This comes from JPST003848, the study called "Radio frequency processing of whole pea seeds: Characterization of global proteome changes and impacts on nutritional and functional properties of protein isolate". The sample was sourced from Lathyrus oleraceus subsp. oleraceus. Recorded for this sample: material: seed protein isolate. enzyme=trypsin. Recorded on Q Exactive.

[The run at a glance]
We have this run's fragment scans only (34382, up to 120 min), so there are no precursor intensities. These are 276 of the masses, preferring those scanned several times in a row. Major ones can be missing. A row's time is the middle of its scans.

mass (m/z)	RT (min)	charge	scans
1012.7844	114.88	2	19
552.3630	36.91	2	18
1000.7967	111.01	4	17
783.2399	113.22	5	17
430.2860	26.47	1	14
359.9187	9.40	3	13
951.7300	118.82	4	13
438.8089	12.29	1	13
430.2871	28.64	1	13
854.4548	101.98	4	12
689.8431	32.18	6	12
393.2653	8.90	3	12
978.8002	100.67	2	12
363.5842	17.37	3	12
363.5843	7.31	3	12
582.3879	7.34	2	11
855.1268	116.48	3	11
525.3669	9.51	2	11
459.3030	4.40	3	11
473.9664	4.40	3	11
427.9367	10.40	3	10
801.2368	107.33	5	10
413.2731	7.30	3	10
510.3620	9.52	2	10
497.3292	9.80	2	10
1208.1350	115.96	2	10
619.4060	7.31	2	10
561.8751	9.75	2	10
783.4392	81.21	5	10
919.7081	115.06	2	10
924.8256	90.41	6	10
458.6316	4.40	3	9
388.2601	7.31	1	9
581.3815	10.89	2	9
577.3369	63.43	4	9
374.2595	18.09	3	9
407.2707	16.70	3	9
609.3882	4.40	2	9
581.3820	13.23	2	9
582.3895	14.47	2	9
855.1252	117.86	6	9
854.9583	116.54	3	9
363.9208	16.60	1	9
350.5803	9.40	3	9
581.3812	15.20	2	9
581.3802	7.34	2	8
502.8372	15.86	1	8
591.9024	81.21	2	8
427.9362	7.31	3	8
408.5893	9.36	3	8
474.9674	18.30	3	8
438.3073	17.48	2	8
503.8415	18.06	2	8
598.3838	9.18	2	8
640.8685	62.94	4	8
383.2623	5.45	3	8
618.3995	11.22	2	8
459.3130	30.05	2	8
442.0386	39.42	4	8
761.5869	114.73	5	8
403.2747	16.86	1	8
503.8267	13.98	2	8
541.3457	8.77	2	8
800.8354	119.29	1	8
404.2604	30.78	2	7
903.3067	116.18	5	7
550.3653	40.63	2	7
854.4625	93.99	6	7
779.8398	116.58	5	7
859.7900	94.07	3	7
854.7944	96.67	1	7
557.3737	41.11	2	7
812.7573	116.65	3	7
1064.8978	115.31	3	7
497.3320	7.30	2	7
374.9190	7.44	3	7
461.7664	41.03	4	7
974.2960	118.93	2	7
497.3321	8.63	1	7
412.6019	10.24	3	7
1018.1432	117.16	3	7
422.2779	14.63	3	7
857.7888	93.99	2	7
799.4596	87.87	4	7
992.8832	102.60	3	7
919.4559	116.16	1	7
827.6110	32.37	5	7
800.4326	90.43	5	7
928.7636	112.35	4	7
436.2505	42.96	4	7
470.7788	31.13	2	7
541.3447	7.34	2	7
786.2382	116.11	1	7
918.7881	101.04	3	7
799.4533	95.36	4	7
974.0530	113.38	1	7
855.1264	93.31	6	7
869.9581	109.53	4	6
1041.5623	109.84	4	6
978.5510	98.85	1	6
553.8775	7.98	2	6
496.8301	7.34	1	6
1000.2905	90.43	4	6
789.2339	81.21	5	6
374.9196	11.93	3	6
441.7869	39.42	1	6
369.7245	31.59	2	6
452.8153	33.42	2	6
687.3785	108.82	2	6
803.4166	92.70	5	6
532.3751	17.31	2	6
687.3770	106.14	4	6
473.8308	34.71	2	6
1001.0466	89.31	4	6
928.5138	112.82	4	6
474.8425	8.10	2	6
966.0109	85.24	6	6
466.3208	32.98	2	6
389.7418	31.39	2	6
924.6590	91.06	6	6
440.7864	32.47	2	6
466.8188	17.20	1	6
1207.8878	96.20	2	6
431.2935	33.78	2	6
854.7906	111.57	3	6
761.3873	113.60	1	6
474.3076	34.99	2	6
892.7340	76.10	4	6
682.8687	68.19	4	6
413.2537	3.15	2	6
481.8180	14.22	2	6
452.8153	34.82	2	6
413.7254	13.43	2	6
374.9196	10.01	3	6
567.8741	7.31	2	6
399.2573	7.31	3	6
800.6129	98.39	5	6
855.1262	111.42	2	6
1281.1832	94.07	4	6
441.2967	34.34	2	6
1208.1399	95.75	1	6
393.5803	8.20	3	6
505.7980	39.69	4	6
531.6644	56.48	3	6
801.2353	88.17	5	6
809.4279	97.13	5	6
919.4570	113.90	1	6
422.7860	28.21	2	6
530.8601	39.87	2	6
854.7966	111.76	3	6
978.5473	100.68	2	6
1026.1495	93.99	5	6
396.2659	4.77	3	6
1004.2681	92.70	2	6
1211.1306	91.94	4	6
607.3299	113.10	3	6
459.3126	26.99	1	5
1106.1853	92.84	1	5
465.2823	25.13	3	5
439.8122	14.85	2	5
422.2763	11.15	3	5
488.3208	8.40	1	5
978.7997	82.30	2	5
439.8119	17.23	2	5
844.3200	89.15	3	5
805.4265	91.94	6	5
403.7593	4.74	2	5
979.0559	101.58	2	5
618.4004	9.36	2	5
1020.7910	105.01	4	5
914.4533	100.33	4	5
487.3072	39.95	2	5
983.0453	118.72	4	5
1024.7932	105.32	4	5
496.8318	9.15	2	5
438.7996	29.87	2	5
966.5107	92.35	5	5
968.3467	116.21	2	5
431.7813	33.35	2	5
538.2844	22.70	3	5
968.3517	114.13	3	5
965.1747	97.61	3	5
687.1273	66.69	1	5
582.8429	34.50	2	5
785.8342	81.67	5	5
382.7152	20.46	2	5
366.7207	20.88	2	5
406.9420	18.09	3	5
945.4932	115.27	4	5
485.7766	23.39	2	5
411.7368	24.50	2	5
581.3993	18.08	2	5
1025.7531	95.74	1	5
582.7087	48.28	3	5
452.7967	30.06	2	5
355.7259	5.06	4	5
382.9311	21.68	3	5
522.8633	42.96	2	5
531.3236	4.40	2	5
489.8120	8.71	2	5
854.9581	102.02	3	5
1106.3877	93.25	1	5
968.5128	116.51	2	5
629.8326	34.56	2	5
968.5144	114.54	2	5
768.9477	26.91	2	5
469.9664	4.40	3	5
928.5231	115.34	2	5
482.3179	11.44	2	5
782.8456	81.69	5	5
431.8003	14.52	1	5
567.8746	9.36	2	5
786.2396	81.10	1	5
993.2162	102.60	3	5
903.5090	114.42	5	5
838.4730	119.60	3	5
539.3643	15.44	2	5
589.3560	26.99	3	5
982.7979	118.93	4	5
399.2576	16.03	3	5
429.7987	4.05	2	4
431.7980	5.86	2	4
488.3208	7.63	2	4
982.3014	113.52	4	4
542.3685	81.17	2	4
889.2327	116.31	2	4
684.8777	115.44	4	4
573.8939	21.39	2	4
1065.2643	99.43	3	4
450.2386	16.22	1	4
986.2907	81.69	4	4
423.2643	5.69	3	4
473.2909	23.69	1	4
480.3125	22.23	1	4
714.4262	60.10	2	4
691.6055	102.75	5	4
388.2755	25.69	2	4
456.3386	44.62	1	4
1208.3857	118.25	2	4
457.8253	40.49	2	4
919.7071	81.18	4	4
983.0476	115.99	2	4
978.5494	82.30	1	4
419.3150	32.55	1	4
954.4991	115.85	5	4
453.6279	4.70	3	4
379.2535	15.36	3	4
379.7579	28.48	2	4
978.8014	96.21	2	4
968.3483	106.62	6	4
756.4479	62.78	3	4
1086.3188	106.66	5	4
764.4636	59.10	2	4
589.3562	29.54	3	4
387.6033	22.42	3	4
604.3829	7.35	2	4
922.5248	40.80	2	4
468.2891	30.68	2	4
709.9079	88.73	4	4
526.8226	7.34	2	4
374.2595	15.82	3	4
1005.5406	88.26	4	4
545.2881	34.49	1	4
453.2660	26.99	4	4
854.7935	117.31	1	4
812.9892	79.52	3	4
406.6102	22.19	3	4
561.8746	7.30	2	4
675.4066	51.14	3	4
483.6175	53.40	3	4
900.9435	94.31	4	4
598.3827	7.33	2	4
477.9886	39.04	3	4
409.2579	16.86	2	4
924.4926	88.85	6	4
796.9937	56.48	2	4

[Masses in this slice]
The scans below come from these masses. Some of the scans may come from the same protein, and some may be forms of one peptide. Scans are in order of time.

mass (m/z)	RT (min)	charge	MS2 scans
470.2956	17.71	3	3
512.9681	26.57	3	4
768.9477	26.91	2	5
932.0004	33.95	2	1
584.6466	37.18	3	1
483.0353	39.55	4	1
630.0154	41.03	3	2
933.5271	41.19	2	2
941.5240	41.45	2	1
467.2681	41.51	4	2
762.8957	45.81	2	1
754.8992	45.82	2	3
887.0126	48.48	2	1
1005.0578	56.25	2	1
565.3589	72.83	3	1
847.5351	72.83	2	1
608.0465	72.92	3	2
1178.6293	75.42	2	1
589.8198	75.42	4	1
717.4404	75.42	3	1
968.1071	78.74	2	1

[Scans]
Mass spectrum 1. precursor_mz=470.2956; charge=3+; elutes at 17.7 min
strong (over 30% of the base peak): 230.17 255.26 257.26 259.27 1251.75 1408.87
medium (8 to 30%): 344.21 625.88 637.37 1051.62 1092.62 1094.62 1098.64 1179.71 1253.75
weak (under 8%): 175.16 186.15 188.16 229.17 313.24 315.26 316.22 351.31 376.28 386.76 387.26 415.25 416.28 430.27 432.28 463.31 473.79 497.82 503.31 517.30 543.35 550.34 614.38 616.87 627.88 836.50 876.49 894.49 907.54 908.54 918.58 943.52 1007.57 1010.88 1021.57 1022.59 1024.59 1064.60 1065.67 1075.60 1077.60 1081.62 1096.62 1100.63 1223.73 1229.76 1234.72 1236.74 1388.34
Matches:
1) [TMT6plex]-NAK[TMT6plex]SSSK[TMT6plex] - 90%
From: Vicilin 47k (vc-2, D3VNE0)
What each peak is: 230.17 is cleaved tag | 316.22 is a1 | 344.21 is b1 | 376.28 is y1 | 386.76 is b3²⁺ | 387.26 is a2 | 415.25 is b2 | 430.27 is b4²⁺ | 463.31 is y2 | 473.79 is b5²⁺ | 497.82 is y5²⁺ | 517.30 is b6²⁺ | 550.34 is y3 | 637.37 is y4 | 1065.67 is y6 | 1408.87 is precursor

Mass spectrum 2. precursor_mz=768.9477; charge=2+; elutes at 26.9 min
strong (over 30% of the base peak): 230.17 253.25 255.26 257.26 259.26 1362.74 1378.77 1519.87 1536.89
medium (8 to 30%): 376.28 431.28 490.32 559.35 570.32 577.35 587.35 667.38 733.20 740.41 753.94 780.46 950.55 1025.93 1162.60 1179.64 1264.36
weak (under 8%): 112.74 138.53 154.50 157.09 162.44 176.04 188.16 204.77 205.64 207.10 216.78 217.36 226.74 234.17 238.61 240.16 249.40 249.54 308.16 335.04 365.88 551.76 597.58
Matches:
1) [TMT6plex]-SRNPIYSNK[TMT6plex] - 90%
From: Vicilin 47k (vc-2, D3VNE0)
What each peak is: 230.17 is cleaved tag | 376.28 is y1 | 490.32 is y2 | 559.35 is a3 | 570.32 is b3-NH3 | 577.35 is y3 | 587.35 is b3 | 667.38 is b4-NH3 | 740.41 is y4 | 780.46 is b5-NH3 | 950.55 is y6 | 1536.89 is precursor

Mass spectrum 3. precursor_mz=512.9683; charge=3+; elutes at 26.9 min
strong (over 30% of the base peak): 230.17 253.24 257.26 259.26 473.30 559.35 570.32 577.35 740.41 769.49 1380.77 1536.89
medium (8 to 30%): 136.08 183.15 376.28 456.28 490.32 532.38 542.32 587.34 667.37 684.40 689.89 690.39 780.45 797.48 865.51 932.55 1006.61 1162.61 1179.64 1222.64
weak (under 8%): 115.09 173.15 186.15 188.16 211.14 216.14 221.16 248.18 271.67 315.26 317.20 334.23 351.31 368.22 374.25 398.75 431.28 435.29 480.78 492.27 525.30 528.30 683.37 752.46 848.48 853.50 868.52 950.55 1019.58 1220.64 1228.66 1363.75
The same neutral mass as scan 2, at another charge and at about the same time. The peaks in common include that scan's b3, y1, y2, y3, y4 and y6.
Matches:
1) [TMT6plex]-SRNPIYSNK[TMT6plex] - 99%
From: Vicilin 47k (vc-2, D3VNE0)
What each peak is: 136.08 is imm. Y | 230.17 is cleaved tag | 317.20 is b1 | 376.28 is y1 | 456.28 is b2-NH3 | 473.30 is b2 | 480.78 is b6²⁺ | 490.32 is y2 | 559.35 is a3 | 570.32 is b3-NH3 | 577.35 is y3 | 587.34 is b3 | 667.37 is b4-NH3 | 684.40 is b4 | 740.41 is y4 | 769.49 is a5 | 780.45 is b5-NH3 | 797.48 is b5 | 853.50 is y5 | 950.55 is y6 | 1536.89 is precursor

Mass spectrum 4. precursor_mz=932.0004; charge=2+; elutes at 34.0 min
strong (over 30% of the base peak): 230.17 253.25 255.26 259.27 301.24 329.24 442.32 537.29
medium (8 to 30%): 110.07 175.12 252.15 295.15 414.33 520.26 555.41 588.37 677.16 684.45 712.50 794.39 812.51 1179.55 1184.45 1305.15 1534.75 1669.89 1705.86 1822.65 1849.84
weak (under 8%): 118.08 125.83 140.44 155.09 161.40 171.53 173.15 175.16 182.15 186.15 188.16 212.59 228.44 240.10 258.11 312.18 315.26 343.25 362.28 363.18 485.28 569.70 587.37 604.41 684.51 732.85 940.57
Matches:
1) [TMT6plex]-VLLEQQEQEPQHR - 99%
From: Vicilin 47k (vc-2, D3VNE0)
What each peak is: 110.07 is imm. H | 175.12 is y1 | 230.17 is cleaved tag | 240.10 is internal-EQ-H2O | 258.11 is internal-EQ | 295.15 is y2-NH3 | 301.24 is a1 | 312.18 is y2 | 329.24 is b1 | 363.18 is internal-PQH | 414.33 is a2 | 442.32 is b2 | 520.26 is y4-NH3 | 537.29 is y4 | 555.41 is b3 | 684.45 is b4 | 794.39 is y6 | 812.51 is b5 | 940.57 is b6 | 1179.55 is y9 | 1534.75 is y12

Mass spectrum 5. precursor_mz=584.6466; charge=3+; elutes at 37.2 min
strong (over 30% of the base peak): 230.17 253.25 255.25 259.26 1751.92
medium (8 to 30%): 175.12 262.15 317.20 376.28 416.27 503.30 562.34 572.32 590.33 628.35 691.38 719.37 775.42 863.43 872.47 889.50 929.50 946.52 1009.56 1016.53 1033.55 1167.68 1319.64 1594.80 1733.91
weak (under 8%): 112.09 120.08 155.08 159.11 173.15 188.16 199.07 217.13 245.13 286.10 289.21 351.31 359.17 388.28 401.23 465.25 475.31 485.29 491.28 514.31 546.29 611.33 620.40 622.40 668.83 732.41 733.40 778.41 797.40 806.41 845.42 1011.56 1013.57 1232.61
Matches:
1) [TMT6plex]-SVSSESGPFNLRSR - 99%
From: Vicilin 47k (vc-2, D3VNE0)
What each peak is: 112.09 is imm. R-NH3 | 120.08 is imm. F | 155.08 is internal-GP | 175.12 is y1 | 230.17 is cleaved tag | 245.13 is y2-NH3 | 262.15 is y2 | 289.21 is a1 | 317.20 is b1 | 359.17 is internal-PFN | 388.28 is a2 | 401.23 is y3-NH3 | 416.27 is b2 | 465.25 is y8-NH3²⁺ | 475.31 is a3 | 485.29 is b3-H2O | 503.30 is b3 | 514.31 is y4-NH3 | 562.34 is a4 | 572.32 is b4-H2O | 590.33 is b4 | 628.35 is y5-NH3 | 668.83 is y12²⁺ | 691.38 is a5 | 719.37 is b5 | 775.42 is y6-NH3 | 778.41 is a6 | 806.41 is b6 | 845.42 is b7-H2O | 863.43 is b7 | 872.47 is y7-NH3 | 889.50 is y7 | 929.50 is y8-NH3 | 946.52 is y8 | 1016.53 is y9-NH3 | 1033.55 is y9 | 1232.61 is y11-NH3 | 1319.64 is y12-NH3 | 1751.92 is precursor

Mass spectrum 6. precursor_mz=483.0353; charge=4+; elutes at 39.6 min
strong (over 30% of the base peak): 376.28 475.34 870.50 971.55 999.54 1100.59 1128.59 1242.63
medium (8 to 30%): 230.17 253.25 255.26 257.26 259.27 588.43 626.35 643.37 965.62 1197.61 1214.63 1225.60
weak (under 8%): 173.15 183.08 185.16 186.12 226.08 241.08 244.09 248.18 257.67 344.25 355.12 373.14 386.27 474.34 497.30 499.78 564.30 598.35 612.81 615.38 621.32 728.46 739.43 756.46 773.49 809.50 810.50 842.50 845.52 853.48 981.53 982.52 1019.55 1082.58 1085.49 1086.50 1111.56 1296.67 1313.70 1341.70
Matches:
1) [TMT6plex]-RQEINEENVIVK[TMT6plex] - 99%
From: Vicilin 47k (vc-2, D3VNE0)
What each peak is: 226.08 is internal-NE-H2O | 230.17 is cleaved tag | 244.09 is internal-NE | 257.67 is b2²⁺ | 344.25 is y4²⁺ | 355.12 is internal-NEE-H2O | 373.14 is internal-NEE | 376.28 is y1 | 386.27 is b1 | 475.34 is y2 | 497.30 is b2-NH3 | 588.43 is y3 | 612.81 is b8-H2O²⁺ | 615.38 is a3 | 626.35 is b3-NH3 | 643.37 is b3 | 728.46 is a4 | 739.43 is b4-NH3 | 756.46 is b4 | 842.50 is a5 | 853.48 is b5-NH3 | 870.50 is b5 | 971.55 is a6 | 981.53 is b6-H2O | 982.52 is b6-NH3 | 999.54 is b6 | 1100.59 is a7 | 1111.56 is b7-NH3 | 1128.59 is b7 | 1214.63 is a8 | 1225.60 is b8-NH3 | 1242.63 is b8 | 1313.70 is a9 | 1341.70 is b9

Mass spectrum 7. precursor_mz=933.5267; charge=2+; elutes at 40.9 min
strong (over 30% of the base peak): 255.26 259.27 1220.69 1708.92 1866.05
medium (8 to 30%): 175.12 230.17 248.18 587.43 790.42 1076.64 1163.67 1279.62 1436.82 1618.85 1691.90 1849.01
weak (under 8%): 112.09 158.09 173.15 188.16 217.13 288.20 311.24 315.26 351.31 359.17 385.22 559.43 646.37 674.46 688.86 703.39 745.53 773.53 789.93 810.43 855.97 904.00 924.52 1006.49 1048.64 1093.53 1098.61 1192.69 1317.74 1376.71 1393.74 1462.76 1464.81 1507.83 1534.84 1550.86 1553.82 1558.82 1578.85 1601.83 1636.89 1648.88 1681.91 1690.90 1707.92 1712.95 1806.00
Matches:
1) [TMT6plex]-K[TMT6plex]SVSSESGPFNLR - 99%
From: Vicilin 47k (vc-2, D3VNE0)
What each peak is: 112.09 is imm. R-NH3 | 158.09 is y1-NH3 | 175.12 is y1 | 230.17 is cleaved tag | 288.20 is y2 | 359.17 is internal-PFN | 385.22 is y3-NH3 | 559.43 is a1 | 587.43 is b1 | 646.37 is y5 | 674.46 is b2 | 703.39 is y6 | 745.53 is a3 | 773.53 is b3 | 789.93 is b11²⁺ | 790.42 is y7 | 924.52 is precursor-H2O²⁺ | 1006.49 is y9 | 1048.64 is a6 | 1076.64 is b6 | 1093.53 is y10 | 1163.67 is b7 | 1192.69 is a8 | 1220.69 is b8 | 1279.62 is y12 | 1317.74 is b9 | 1436.82 is a10 | 1464.81 is b10 | 1550.86 is a11 | 1578.85 is b11 | 1866.05 is precursor

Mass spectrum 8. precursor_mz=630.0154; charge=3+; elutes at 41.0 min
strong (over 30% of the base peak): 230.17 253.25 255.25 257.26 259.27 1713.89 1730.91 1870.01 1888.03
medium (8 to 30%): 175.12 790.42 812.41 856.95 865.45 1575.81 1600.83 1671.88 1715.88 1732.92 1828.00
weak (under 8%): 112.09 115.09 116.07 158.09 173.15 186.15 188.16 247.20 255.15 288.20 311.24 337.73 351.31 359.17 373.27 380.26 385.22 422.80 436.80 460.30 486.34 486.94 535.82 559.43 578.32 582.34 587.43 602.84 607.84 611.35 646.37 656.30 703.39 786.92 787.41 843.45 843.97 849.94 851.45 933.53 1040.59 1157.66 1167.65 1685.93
Matches:
1) [TMT6plex]-K[TMT6plex]SVSSESGPFNLR with a sodium ion in place of a proton (+21.982 Da) (unlocalised) - 40%
From: Vicilin 47k (vc-2, D3VNE0), if the peptide is right
What each peak is: 112.09 is imm. R-NH3 | 158.09 is y1-NH3 | 175.12 is y1 | 230.17 is cleaved tag | 288.20 is y2 | 337.73 is b2²⁺ | 385.22 is y3-NH3 | 559.43 is a1 | 587.43 is b1 | 646.37 is y5 | 703.39 is y6 | 790.42 is y7 | 1600.83 is b11 | 1888.03 is precursor

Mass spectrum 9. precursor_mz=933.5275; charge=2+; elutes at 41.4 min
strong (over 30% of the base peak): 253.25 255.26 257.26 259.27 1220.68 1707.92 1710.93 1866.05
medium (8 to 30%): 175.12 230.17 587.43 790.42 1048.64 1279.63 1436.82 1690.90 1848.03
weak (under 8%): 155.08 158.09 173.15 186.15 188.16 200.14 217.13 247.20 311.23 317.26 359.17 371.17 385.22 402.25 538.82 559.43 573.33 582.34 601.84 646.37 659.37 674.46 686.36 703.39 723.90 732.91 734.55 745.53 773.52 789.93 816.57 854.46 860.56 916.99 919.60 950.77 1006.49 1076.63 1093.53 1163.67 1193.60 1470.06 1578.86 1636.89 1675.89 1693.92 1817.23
Same precursor as scan 7. The peaks in common include scan 7's b11²⁺, y1, y5, y6, y7, y9, y10 and y12.
Matches:
1) [TMT6plex]-K[TMT6plex]SVSSESGPFNLR - 99%
From: Vicilin 47k (vc-2, D3VNE0)
What each peak is: 158.09 is y1-NH3 | 175.12 is y1 | 230.17 is cleaved tag | 359.17 is internal-PFN | 385.22 is y3-NH3 | 402.25 is y3 | 538.82 is b6²⁺ | 559.43 is a1 | 573.33 is b7-H2O²⁺ | 582.34 is b7²⁺ | 587.43 is b1 | 601.84 is b8-H2O²⁺ | 646.37 is y5 | 659.37 is b9²⁺ | 674.46 is b2 | 686.36 is y6-NH3 | 703.39 is y6 | 723.90 is b10-H2O²⁺ | 732.91 is b10²⁺ | 745.53 is a3 | 773.52 is b3 | 789.93 is b11²⁺ | 790.42 is y7 | 860.56 is b4 | 1006.49 is y9 | 1048.64 is a6 | 1076.63 is b6 | 1093.53 is y10 | 1163.67 is b7 | 1220.68 is b8 | 1279.63 is y12 | 1578.86 is b11 | 1866.05 is precursor

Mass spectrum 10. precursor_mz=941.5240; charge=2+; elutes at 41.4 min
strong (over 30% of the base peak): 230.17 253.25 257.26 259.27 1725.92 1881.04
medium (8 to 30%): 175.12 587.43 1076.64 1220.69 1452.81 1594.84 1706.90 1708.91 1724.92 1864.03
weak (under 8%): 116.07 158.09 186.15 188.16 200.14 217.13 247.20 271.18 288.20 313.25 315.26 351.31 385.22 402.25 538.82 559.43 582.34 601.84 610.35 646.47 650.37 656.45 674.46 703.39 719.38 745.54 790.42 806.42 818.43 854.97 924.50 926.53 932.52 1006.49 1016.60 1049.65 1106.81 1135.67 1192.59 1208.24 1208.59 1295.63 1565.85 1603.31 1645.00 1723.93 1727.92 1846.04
Compared with scan 9, this peptide measures about 15.99 Da heavier. The peaks in common include scan 9's b1, b2, b6, b6²⁺, b7²⁺, b8, y1 and y3. Shifted by that mass: scan 9's b11 to 1594.84, y6 to 719.38, y7 to 806.42, y12 to 1295.63.
Matches:
1) [TMT6plex]-K[TMT6plex]SVSSESGP[Oxidation]FNLR - 75%
From: Vicilin 47k (vc-2, D3VNE0), if the peptide is right
What each peak is: 158.09 is y1-NH3 | 175.12 is y1 | 230.17 is cleaved tag | 271.18 is y2-NH3 | 288.20 is y2 | 385.22 is y3-NH3 | 402.25 is y3 | 538.82 is b6²⁺ | 559.43 is a1 | 582.34 is b7²⁺ | 587.43 is b1 | 601.84 is b8-H2O²⁺ | 646.47 is a2 | 656.45 is b2-H2O | 674.46 is b2 | 719.38 is y6 | 745.54 is a3 | 806.42 is y7 | 932.52 is precursor-H2O²⁺ | 1076.64 is b6 | 1208.59 is y11 | 1220.69 is b8 | 1295.63 is y12 | 1594.84 is b11

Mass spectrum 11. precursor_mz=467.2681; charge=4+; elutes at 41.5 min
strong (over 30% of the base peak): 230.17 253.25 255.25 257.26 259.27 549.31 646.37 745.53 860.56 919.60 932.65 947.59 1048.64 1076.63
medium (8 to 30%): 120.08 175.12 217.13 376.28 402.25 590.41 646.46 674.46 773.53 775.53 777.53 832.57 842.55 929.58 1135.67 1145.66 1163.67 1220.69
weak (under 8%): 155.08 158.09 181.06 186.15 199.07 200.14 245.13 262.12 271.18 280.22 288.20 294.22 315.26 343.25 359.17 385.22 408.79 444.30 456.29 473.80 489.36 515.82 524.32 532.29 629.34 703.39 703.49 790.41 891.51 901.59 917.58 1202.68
The same neutral mass as scan 9, in a different charge state and at about the same time. Shared peaks include scan 9's b6, b7, b8, y1, y3, y5, y6 and y7.
Matches:
1) [TMT6plex]-K[TMT6plex]SVSSESGPFNLR - 99%
From: Vicilin 47k (vc-2, D3VNE0)
What each peak is: 120.08 is imm. F | 155.08 is internal-GP | 158.09 is y1-NH3 | 175.12 is y1 | 217.13 is internal-PF-CO | 230.17 is cleaved tag | 245.13 is internal-PF | 262.12 is internal-FN | 271.18 is y2-NH3 | 288.20 is y2 | 294.22 is b1²⁺ | 359.17 is internal-PFN | 385.22 is y3-NH3 | 402.25 is y3 | 532.29 is y4-NH3 | 549.31 is y4 | 629.34 is y5-NH3 | 646.37 is y5 | 646.46 is a2 | 674.46 is b2 | 703.39 is y6 | 745.53 is a3 | 773.53 is b3 | 790.41 is y7 | 832.57 is a4 | 842.55 is b4-H2O | 860.56 is b4 | 919.60 is a5 | 929.58 is b5-H2O | 947.59 is b5 | 1048.64 is a6 | 1076.63 is b6 | 1135.67 is a7 | 1145.66 is b7-H2O | 1163.67 is b7 | 1202.68 is b8-H2O | 1220.69 is b8

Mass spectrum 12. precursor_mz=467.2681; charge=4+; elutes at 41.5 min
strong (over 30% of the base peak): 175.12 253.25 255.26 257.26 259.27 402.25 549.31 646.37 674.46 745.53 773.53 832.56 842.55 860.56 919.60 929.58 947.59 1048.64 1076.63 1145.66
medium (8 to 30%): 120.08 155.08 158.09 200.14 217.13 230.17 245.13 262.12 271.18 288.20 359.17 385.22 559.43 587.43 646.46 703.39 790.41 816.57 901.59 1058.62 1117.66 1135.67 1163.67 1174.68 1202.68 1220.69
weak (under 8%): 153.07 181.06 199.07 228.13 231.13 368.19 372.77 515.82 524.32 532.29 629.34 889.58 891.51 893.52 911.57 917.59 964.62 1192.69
The same precursor as scan 11 and at about the same time. The peaks in common include that scan's b8, y1, y2, y3, y4, y5, y6 and y7.
Matches:
1) [TMT6plex]-K[TMT6plex]SVSSESGPFNLR - 99%
From: Vicilin 47k (vc-2, D3VNE0)
What each peak is: 120.08 is imm. F | 155.08 is internal-GP | 158.09 is y1-NH3 | 175.12 is y1 | 200.14 is internal-NL-CO | 217.13 is internal-PF-CO | 228.13 is internal-NL | 230.17 is cleaved tag | 245.13 is internal-PF | 262.12 is internal-FN | 271.18 is y2-NH3 | 288.20 is y2 | 359.17 is internal-PFN | 385.22 is y3-NH3 | 402.25 is y3 | 532.29 is y4-NH3 | 549.31 is y4 | 559.43 is a1 | 587.43 is b1 | 629.34 is y5-NH3 | 646.37 is y5 | 646.46 is a2 | 674.46 is b2 | 703.39 is y6 | 745.53 is a3 | 773.53 is b3 | 790.41 is y7 | 832.56 is a4 | 842.55 is b4-H2O | 860.56 is b4 | 919.60 is a5 | 929.58 is b5-H2O | 947.59 is b5 | 1048.64 is a6 | 1058.62 is b6-H2O | 1076.63 is b6 | 1135.67 is a7 | 1145.66 is b7-H2O | 1163.67 is b7 | 1192.69 is a8 | 1202.68 is b8-H2O | 1220.69 is b8

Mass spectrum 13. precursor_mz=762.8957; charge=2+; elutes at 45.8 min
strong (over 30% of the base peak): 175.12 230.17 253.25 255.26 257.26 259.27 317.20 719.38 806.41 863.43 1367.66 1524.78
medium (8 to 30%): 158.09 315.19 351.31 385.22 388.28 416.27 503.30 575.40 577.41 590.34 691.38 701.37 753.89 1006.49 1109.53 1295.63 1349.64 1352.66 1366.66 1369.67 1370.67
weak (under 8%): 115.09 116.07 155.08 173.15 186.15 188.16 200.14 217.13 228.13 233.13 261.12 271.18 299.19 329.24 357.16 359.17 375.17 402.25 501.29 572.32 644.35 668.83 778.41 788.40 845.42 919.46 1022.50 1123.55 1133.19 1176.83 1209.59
Relative to scan 5, the neutral mass is about 227.14 Da lighter. Shared peaks include that scan's b1, b2, b3, b4, b5, b6, b7 and y1.
Matches:
1) [TMT6plex]-SVSSESGP[Oxidation]FNLR - 75%
From: Vicilin 47k (vc-2, D3VNE0), if the peptide is right
What each peak is: 158.09 is y1-NH3 | 175.12 is y1 | 230.17 is cleaved tag | 271.18 is y2-NH3 | 317.20 is b1 | 375.17 is internal-P[Oxidation]FN | 385.22 is y3-NH3 | 388.28 is a2 | 402.25 is y3 | 416.27 is b2 | 503.30 is b3 | 572.32 is b4-H2O | 590.34 is b4 | 691.38 is a5 | 701.37 is b5-H2O | 719.38 is b5 | 753.89 is precursor-H2O²⁺ | 778.41 is a6 | 788.40 is b6-H2O | 806.41 is b6 | 845.42 is b7-H2O | 863.43 is b7 | 1022.50 is y9 | 1109.53 is y10 | 1123.55 is b9 | 1524.78 is precursor

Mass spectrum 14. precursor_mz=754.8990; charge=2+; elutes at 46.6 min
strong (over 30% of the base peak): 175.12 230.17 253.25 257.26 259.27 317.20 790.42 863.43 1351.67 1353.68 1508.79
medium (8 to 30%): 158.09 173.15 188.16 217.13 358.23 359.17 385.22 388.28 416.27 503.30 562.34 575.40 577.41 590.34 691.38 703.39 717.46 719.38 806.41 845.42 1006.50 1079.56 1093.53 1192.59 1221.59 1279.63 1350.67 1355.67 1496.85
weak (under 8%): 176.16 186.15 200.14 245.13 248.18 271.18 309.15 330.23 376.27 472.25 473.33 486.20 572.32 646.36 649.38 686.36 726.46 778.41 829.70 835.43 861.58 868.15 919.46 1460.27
Compared with scan 5, the neutral mass is about 243.13 Da lighter. Shared peaks include that scan's b1, b2, b3, b4, b5, b6, b7 and y1. Moved by the same mass: that scan's y7 to 646.36 (y5 here), y8 to 703.39 (y6 here), y9 to 790.42 (y7 here).
Matches:
1) [TMT6plex]-SVSSESGPFNLR - 99%
From: Vicilin 47k (vc-2, D3VNE0)
What each peak is: 158.09 is y1-NH3 | 175.12 is y1 | 230.17 is cleaved tag | 271.18 is y2-NH3 | 317.20 is b1 | 359.17 is internal-PFN | 385.22 is y3-NH3 | 388.28 is a2 | 416.27 is b2 | 472.25 is internal-PFNL | 503.30 is b3 | 562.34 is a4 | 572.32 is b4-H2O | 590.34 is b4 | 646.36 is y5 | 686.36 is y6-NH3 | 691.38 is a5 | 703.39 is y6 | 719.38 is b5 | 778.41 is a6 | 790.42 is y7 | 806.41 is b6 | 835.43 is a7 | 845.42 is b7-H2O | 863.43 is b7 | 919.46 is y8 | 1006.50 is y9 | 1093.53 is y10 | 1192.59 is y11 | 1221.59 is b10 | 1508.79 is precursor

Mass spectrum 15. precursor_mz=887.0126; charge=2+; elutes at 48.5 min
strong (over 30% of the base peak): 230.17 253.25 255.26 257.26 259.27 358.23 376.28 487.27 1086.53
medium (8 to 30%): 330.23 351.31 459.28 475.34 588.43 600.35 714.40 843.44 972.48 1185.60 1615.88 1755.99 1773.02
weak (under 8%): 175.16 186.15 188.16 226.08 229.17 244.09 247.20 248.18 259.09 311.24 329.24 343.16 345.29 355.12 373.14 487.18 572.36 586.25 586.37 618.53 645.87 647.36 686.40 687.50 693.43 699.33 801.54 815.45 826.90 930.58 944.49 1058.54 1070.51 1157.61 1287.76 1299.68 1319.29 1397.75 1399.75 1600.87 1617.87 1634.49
Relative to scan 6, the neutral mass is about 156.10 Da lighter. Recurring here: scan 6's y1, y2 and y3. Moved by the same mass: that scan's b3 to 487.27 (b2 here), b4 to 600.35 (b3 here), b5 to 714.40 (b4 here), b6 to 843.44 (b5 here), b7 to 972.48 (b6 here).
Matches:
1) [TMT6plex]-QEINEENVIVK[TMT6plex] - 99%
From: Vicilin 47k (vc-2, D3VNE0)
What each peak is: 226.08 is internal-NE-H2O | 230.17 is cleaved tag | 244.09 is internal-NE | 259.09 is internal-EE | 330.23 is a1 | 343.16 is internal-ENV | 355.12 is internal-NEE-H2O | 358.23 is b1 | 373.14 is internal-NEE | 376.28 is y1 | 459.28 is a2 | 475.34 is y2 | 487.18 is internal-NEEN | 487.27 is b2 | 572.36 is a3 | 588.43 is y3 | 600.35 is b3 | 686.40 is a4 | 687.50 is y4 | 714.40 is b4 | 801.54 is y5 | 815.45 is a5 | 843.44 is b5 | 930.58 is y6 | 944.49 is a6 | 972.48 is b6 | 1086.53 is b7 | 1185.60 is b8 | 1397.75 is b10 | 1773.02 is precursor

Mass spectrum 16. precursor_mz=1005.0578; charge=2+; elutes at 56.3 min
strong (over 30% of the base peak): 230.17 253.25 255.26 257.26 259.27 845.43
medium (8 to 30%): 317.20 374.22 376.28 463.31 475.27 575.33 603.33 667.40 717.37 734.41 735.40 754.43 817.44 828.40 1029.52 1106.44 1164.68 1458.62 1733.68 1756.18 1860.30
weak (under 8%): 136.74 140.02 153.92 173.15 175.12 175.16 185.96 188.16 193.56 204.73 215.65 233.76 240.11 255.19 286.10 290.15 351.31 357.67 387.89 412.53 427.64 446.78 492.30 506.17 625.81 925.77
Matches:
1) [TMT6plex]-SGTQNQPSLLSGFSK[TMT6plex] - 99%
From: Vicilin 47k (vc-2, D3VNE0)
What each peak is: 230.17 is cleaved tag | 317.20 is b1 | 374.22 is b2 | 376.28 is y1 | 463.31 is y2 | 475.27 is b3 | 575.33 is a4 | 603.33 is b4 | 667.40 is y4 | 717.37 is b5 | 754.43 is y5 | 817.44 is a6 | 828.40 is b6-NH3 | 845.43 is b6 | 1029.52 is b8 | 1164.68 is y9

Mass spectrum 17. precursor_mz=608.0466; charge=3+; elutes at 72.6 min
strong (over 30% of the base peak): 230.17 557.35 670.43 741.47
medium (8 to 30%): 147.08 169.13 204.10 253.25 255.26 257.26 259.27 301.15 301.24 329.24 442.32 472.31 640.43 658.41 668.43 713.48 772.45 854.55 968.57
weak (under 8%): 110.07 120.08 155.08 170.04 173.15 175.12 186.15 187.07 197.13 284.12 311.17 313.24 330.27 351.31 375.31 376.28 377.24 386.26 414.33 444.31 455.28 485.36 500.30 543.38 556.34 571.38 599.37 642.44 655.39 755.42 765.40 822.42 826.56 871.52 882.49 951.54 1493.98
Matches:
1) [TMT6plex]-VLDLAIPVNK[TMT6plex]PGQ - 99%
From: Vicilin 47k (vc-2, D3VNE0)
What each peak is: 147.08 is y1 | 155.08 is internal-PG | 169.13 is internal-PV-CO | 187.07 is y2-NH3 | 197.13 is internal-PV | 204.10 is y2 | 230.17 is cleaved tag | 284.12 is y3-NH3 | 301.15 is y3 | 301.24 is a1 | 311.17 is internal-PVN | 329.24 is b1 | 414.33 is a2 | 442.32 is b2 | 444.31 is internal-NK[TMT6plex]-CO | 472.31 is internal-NK[TMT6plex] | 557.35 is b3 | 571.38 is internal-VNK[TMT6plex] | 642.44 is a4 | 658.41 is y4 | 668.43 is internal-PVNK[TMT6plex] | 670.43 is b4 | 713.48 is a5 | 741.47 is b5 | 755.42 is y5-NH3 | 772.45 is y5 | 826.56 is a6 | 854.55 is b6 | 871.52 is y6 | 951.54 is y7-NH3 | 968.57 is y7

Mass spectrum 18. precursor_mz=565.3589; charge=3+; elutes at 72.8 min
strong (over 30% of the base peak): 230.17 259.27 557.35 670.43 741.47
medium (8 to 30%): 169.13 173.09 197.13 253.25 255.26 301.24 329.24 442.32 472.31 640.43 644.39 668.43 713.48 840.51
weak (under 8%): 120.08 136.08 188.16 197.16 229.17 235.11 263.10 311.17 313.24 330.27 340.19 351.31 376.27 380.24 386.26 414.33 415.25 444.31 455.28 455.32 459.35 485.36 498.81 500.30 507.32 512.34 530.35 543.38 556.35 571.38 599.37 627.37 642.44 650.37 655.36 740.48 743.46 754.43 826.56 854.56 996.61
Relative to scan 17, this peptide measures about 128.06 Da lighter. The peaks in common include scan 17's b1, b2, b3, b4, b5 and b6. Shifted by that mass: scan 17's y3 to 173.09 (y2 here), y4 to 530.35 (y3 here), y5 to 644.39 (y4 here), y6 to 743.46 (y5 here), y7 to 840.51 (y6 here).
Matches:
1) [TMT6plex]-VLDLAIPVNK[TMT6plex]PG - 99%
From: Vicilin 47k (vc-2, D3VNE0)
What each peak is: 169.13 is internal-PV-CO | 173.09 is y2 | 197.13 is internal-PV | 230.17 is cleaved tag | 301.24 is a1 | 311.17 is internal-PVN | 329.24 is b1 | 414.33 is a2 | 442.32 is b2 | 444.31 is internal-NK[TMT6plex]-CO | 455.32 is internal-K[TMT6plex]P | 472.31 is internal-NK[TMT6plex] | 512.34 is y3-H2O | 530.35 is y3 | 557.35 is b3 | 571.38 is internal-VNK[TMT6plex] | 627.37 is y4-NH3 | 642.44 is a4 | 644.39 is y4 | 668.43 is internal-PVNK[TMT6plex] | 670.43 is b4 | 713.48 is a5 | 741.47 is b5 | 743.46 is y5 | 826.56 is a6 | 840.51 is y6 | 854.56 is b6

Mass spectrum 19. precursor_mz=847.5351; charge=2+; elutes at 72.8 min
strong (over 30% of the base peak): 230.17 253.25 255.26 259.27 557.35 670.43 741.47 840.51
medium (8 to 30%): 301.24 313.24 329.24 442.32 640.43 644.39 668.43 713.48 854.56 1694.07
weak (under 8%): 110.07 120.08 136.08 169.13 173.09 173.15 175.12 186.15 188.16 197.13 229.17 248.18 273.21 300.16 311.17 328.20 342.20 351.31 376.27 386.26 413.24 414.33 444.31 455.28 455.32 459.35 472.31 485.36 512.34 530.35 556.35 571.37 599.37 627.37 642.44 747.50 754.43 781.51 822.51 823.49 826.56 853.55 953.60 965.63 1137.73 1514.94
Same neutral mass as scan 18, at another charge and at about the same time. The peaks in common include that scan's b3, b4, b5, b6, y2, y3, y4 and y6.
Matches:
1) [TMT6plex]-VLDLAIPVNK[TMT6plex]PG - 99%
From: Vicilin 47k (vc-2, D3VNE0)
What each peak is: 169.13 is internal-PV-CO | 173.09 is y2 | 197.13 is internal-PV | 230.17 is cleaved tag | 300.16 is internal-DLA | 301.24 is a1 | 311.17 is internal-PVN | 329.24 is b1 | 342.20 is internal-LDL | 413.24 is internal-LDLA | 414.33 is a2 | 442.32 is b2 | 444.31 is internal-NK[TMT6plex]-CO | 455.32 is internal-K[TMT6plex]P | 472.31 is internal-NK[TMT6plex] | 512.34 is y3-H2O | 530.35 is y3 | 557.35 is b3 | 627.37 is y4-NH3 | 642.44 is a4 | 644.39 is y4 | 668.43 is internal-PVNK[TMT6plex] | 670.43 is b4 | 713.48 is a5 | 741.47 is b5 | 823.49 is y6-NH3 | 826.56 is a6 | 840.51 is y6 | 854.56 is b6 | 953.60 is y7 | 1137.73 is y9 | 1694.07 is precursor

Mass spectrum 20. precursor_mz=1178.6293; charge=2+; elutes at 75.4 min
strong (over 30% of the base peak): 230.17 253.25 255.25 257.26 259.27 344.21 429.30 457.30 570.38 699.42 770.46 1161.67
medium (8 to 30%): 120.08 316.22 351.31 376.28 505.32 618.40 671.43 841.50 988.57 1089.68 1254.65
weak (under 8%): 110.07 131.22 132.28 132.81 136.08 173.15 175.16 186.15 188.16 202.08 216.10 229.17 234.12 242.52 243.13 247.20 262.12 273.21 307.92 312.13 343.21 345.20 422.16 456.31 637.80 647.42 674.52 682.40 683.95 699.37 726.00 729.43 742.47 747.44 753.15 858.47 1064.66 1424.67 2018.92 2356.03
Matches:
1) [TMT6plex]-NILEAAFNTNYEEIEK[TMT6plex] - 99%
From: Vicilin 47k (vc-2, D3VNE0)
What each peak is: 120.08 is imm. F | 136.08 is imm. Y | 216.10 is internal-NT | 230.17 is cleaved tag | 234.12 is internal-FN-CO | 243.13 is internal-LE | 262.12 is internal-FN | 316.22 is a1 | 344.21 is b1 | 376.28 is y1 | 422.16 is internal-YEE | 429.30 is a2 | 457.30 is b2 | 505.32 is y2 | 570.38 is b3 | 618.40 is y3 | 671.43 is a4 | 682.40 is b4-NH3 | 699.42 is b4 | 729.43 is y4-H2O | 742.47 is a5 | 747.44 is y4 | 770.46 is b5 | 841.50 is b6 | 858.47 is y5-H2O | 988.57 is b7 | 1254.65 is y8

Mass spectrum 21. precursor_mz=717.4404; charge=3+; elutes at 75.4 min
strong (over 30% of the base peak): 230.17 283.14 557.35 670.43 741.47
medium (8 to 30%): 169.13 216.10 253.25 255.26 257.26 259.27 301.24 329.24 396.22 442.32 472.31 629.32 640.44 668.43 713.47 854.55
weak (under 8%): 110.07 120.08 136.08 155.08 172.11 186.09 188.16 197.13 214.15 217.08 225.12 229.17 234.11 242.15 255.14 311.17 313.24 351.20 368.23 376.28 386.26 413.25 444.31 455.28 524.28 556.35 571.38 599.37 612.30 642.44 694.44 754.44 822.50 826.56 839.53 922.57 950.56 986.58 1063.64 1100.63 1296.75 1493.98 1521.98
Relative to scan 17, this peptide measures about 328.18 Da heavier. The peaks in common include that scan's b1, b2, b3, b4, b5 and b6. Shifted by that mass: that scan's y3 to 629.32 (y6 here), y4 to 986.58 (y7 here), y5 to 1100.63 (y8 here), y7 to 1296.75 (y10 here).
Matches:
1) [TMT6plex]-VLDLAIPVNK[TMT6plex]PGQLQS - 99%
From: Vicilin 47k (vc-2, D3VNE0)
What each peak is: 155.08 is internal-PG | 169.13 is internal-PV-CO | 186.09 is internal-GQ | 197.13 is internal-PV | 214.15 is internal-QL-CO | 216.10 is y2-H2O | 217.08 is y2-NH3 | 230.17 is cleaved tag | 234.11 is y2 | 242.15 is internal-QL | 283.14 is internal-PGQ | 301.24 is a1 | 311.17 is internal-PVN | 329.24 is b1 | 396.22 is internal-PGQL | 442.32 is b2 | 444.31 is internal-NK[TMT6plex]-CO | 472.31 is internal-NK[TMT6plex] | 524.28 is internal-PGQLQ | 557.35 is b3 | 571.38 is internal-VNK[TMT6plex] | 612.30 is y6-NH3 | 629.32 is y6 | 642.44 is a4 | 668.43 is internal-PVNK[TMT6plex] | 670.43 is b4 | 713.47 is a5 | 741.47 is b5 | 822.50 is internal-PVNK[TMT6plex]PG | 826.56 is a6 | 854.55 is b6 | 986.58 is y7 | 1100.63 is y8 | 1296.75 is y10 | 1493.98 is a10 | 1521.98 is b10

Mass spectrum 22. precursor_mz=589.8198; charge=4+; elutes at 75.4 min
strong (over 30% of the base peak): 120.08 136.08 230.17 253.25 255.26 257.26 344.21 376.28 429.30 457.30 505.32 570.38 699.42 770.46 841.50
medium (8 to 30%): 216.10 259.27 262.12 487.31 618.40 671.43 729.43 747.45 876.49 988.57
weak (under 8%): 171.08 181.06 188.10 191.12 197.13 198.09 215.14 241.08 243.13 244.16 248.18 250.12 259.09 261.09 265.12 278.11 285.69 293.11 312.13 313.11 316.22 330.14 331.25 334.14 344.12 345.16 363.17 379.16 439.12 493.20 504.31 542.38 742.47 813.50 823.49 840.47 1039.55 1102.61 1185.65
The same neutral mass as scan 20, at another charge and at about the same time. The peaks in common include that scan's b4, b5, b6, b7, y1, y2, y3 and y4.
Matches:
1) [TMT6plex]-NILEAAFNTNYEEIEK[TMT6plex] - 99%
From: Vicilin 47k (vc-2, D3VNE0)
What each peak is: 120.08 is imm. F | 136.08 is imm. Y | 188.10 is internal-NT-CO | 198.09 is internal-NT-H2O | 215.14 is internal-LE-CO | 216.10 is internal-NT | 230.17 is cleaved tag | 241.08 is internal-EE-H2O | 243.13 is internal-LE | 244.16 is y2-H2O²⁺ | 250.12 is internal-NY-CO | 259.09 is internal-EE | 262.12 is internal-FN | 265.12 is internal-YE-CO | 278.11 is internal-NY | 293.11 is internal-YE | 312.13 is internal-NTN-H2O | 316.22 is a1 | 330.14 is internal-NTN | 344.21 is b1 | 345.16 is internal-FNT-H2O | 363.17 is internal-FNT | 376.28 is y1 | 379.16 is internal-TNY | 429.30 is a2 | 457.30 is b2 | 487.31 is y2-H2O | 493.20 is internal-NTNY | 505.32 is y2 | 542.38 is a3 | 570.38 is b3 | 618.40 is y3 | 671.43 is a4 | 699.42 is b4 | 729.43 is y4-H2O | 742.47 is a5 | 747.45 is y4 | 770.46 is b5 | 813.50 is a6 | 823.49 is b6-H2O | 841.50 is b6 | 876.49 is y5 | 988.57 is b7 | 1039.55 is y6 | 1102.61 is b8 | 1185.65 is b9-H2O

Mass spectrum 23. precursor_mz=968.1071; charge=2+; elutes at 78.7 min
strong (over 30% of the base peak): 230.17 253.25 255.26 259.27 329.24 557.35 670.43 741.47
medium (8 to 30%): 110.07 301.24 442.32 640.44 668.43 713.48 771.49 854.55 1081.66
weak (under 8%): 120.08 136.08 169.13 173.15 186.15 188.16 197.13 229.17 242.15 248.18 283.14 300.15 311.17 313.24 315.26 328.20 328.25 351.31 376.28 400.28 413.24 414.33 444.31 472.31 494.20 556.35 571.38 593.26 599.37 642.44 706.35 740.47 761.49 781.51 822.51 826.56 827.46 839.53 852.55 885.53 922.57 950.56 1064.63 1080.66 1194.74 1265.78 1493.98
Compared with scan 17, the neutral mass is about 113.08 Da heavier. Shared peaks include scan 17's b1, b2, b3, b4, b5 and b6. Shifted by that mass: scan 17's y4 to 771.49 (y5 here), y5 to 885.53 (y6 here), y7 to 1081.66 (y8 here).
Matches:
1) [TMT6plex]-VLDLAIPVNK[TMT6plex]PGQL - 99%
From: Vicilin 47k (vc-2, D3VNE0)
What each peak is: 169.13 is internal-PV-CO | 197.13 is internal-PV | 230.17 is cleaved tag | 242.15 is y2-H2O | 283.14 is internal-PGQ | 300.15 is y3-NH3 | 301.24 is a1 | 311.17 is internal-PVN | 329.24 is b1 | 413.24 is internal-LDLA | 414.33 is a2 | 442.32 is b2 | 444.31 is internal-NK[TMT6plex]-CO | 472.31 is internal-NK[TMT6plex] | 557.35 is b3 | 571.38 is internal-VNK[TMT6plex] | 642.44 is a4 | 668.43 is internal-PVNK[TMT6plex] | 670.43 is b4 | 713.48 is a5 | 741.47 is b5 | 761.49 is b10²⁺ | 771.49 is y5 | 822.51 is internal-PVNK[TMT6plex]PG | 826.56 is a6 | 854.55 is b6 | 885.53 is y6 | 1064.63 is y8-NH3 | 1081.66 is y8 | 1194.74 is y9 | 1265.78 is y10

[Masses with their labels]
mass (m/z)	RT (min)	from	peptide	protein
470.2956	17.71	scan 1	[TMT6plex]-NAK[TMT6plex]SSSK[TMT6plex]	vc-2
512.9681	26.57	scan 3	[TMT6plex]-SRNPIYSNK[TMT6plex]	vc-2
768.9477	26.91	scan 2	[TMT6plex]-SRNPIYSNK[TMT6plex]	vc-2
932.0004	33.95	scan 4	[TMT6plex]-VLLEQQEQEPQHR	vc-2
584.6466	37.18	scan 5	[TMT6plex]-SVSSESGPFNLRSR	vc-2
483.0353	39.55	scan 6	[TMT6plex]-RQEINEENVIVK[TMT6plex]	vc-2
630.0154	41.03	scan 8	[TMT6plex]-K[TMT6plex]SVSSESGPFNLR with a sodium ion in place of a proton (+21.982 Da) (unlocalised) (only a guess)	vc-2, if the peptide is right
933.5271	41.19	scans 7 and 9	[TMT6plex]-K[TMT6plex]SVSSESGPFNLR	vc-2
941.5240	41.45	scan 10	[TMT6plex]-K[TMT6plex]SVSSESGP[Oxidation]FNLR (uncertain)	vc-2, if the peptide is right
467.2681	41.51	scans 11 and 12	[TMT6plex]-K[TMT6plex]SVSSESGPFNLR	vc-2
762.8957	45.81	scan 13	[TMT6plex]-SVSSESGP[Oxidation]FNLR (uncertain)	vc-2, if the peptide is right
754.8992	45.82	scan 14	[TMT6plex]-SVSSESGPFNLR	vc-2
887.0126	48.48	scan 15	[TMT6plex]-QEINEENVIVK[TMT6plex]	vc-2
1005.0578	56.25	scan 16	[TMT6plex]-SGTQNQPSLLSGFSK[TMT6plex]	vc-2
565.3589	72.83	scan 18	[TMT6plex]-VLDLAIPVNK[TMT6plex]PG	vc-2
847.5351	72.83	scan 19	[TMT6plex]-VLDLAIPVNK[TMT6plex]PG	vc-2
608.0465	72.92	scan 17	[TMT6plex]-VLDLAIPVNK[TMT6plex]PGQ	vc-2
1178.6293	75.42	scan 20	[TMT6plex]-NILEAAFNTNYEEIEK[TMT6plex]	vc-2
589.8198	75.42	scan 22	[TMT6plex]-NILEAAFNTNYEEIEK[TMT6plex]	vc-2
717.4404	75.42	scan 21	[TMT6plex]-VLDLAIPVNK[TMT6plex]PGQLQS	vc-2
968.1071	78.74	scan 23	[TMT6plex]-VLDLAIPVNK[TMT6plex]PGQL	vc-2

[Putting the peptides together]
- Scans 1, 2, 3, 4, 5, 6, 7, 9, 11, 12, 14, 15, 16, 17, 18, 19, 20, 21, 22 and 23: 14 peptides of Vicilin 47k (vc-2, D3VNE0). These scans cover residues 146-161, 165-208, 214-225 and 237-265 of its 441 residues. Scans 8, 10 and 13 may belong here too.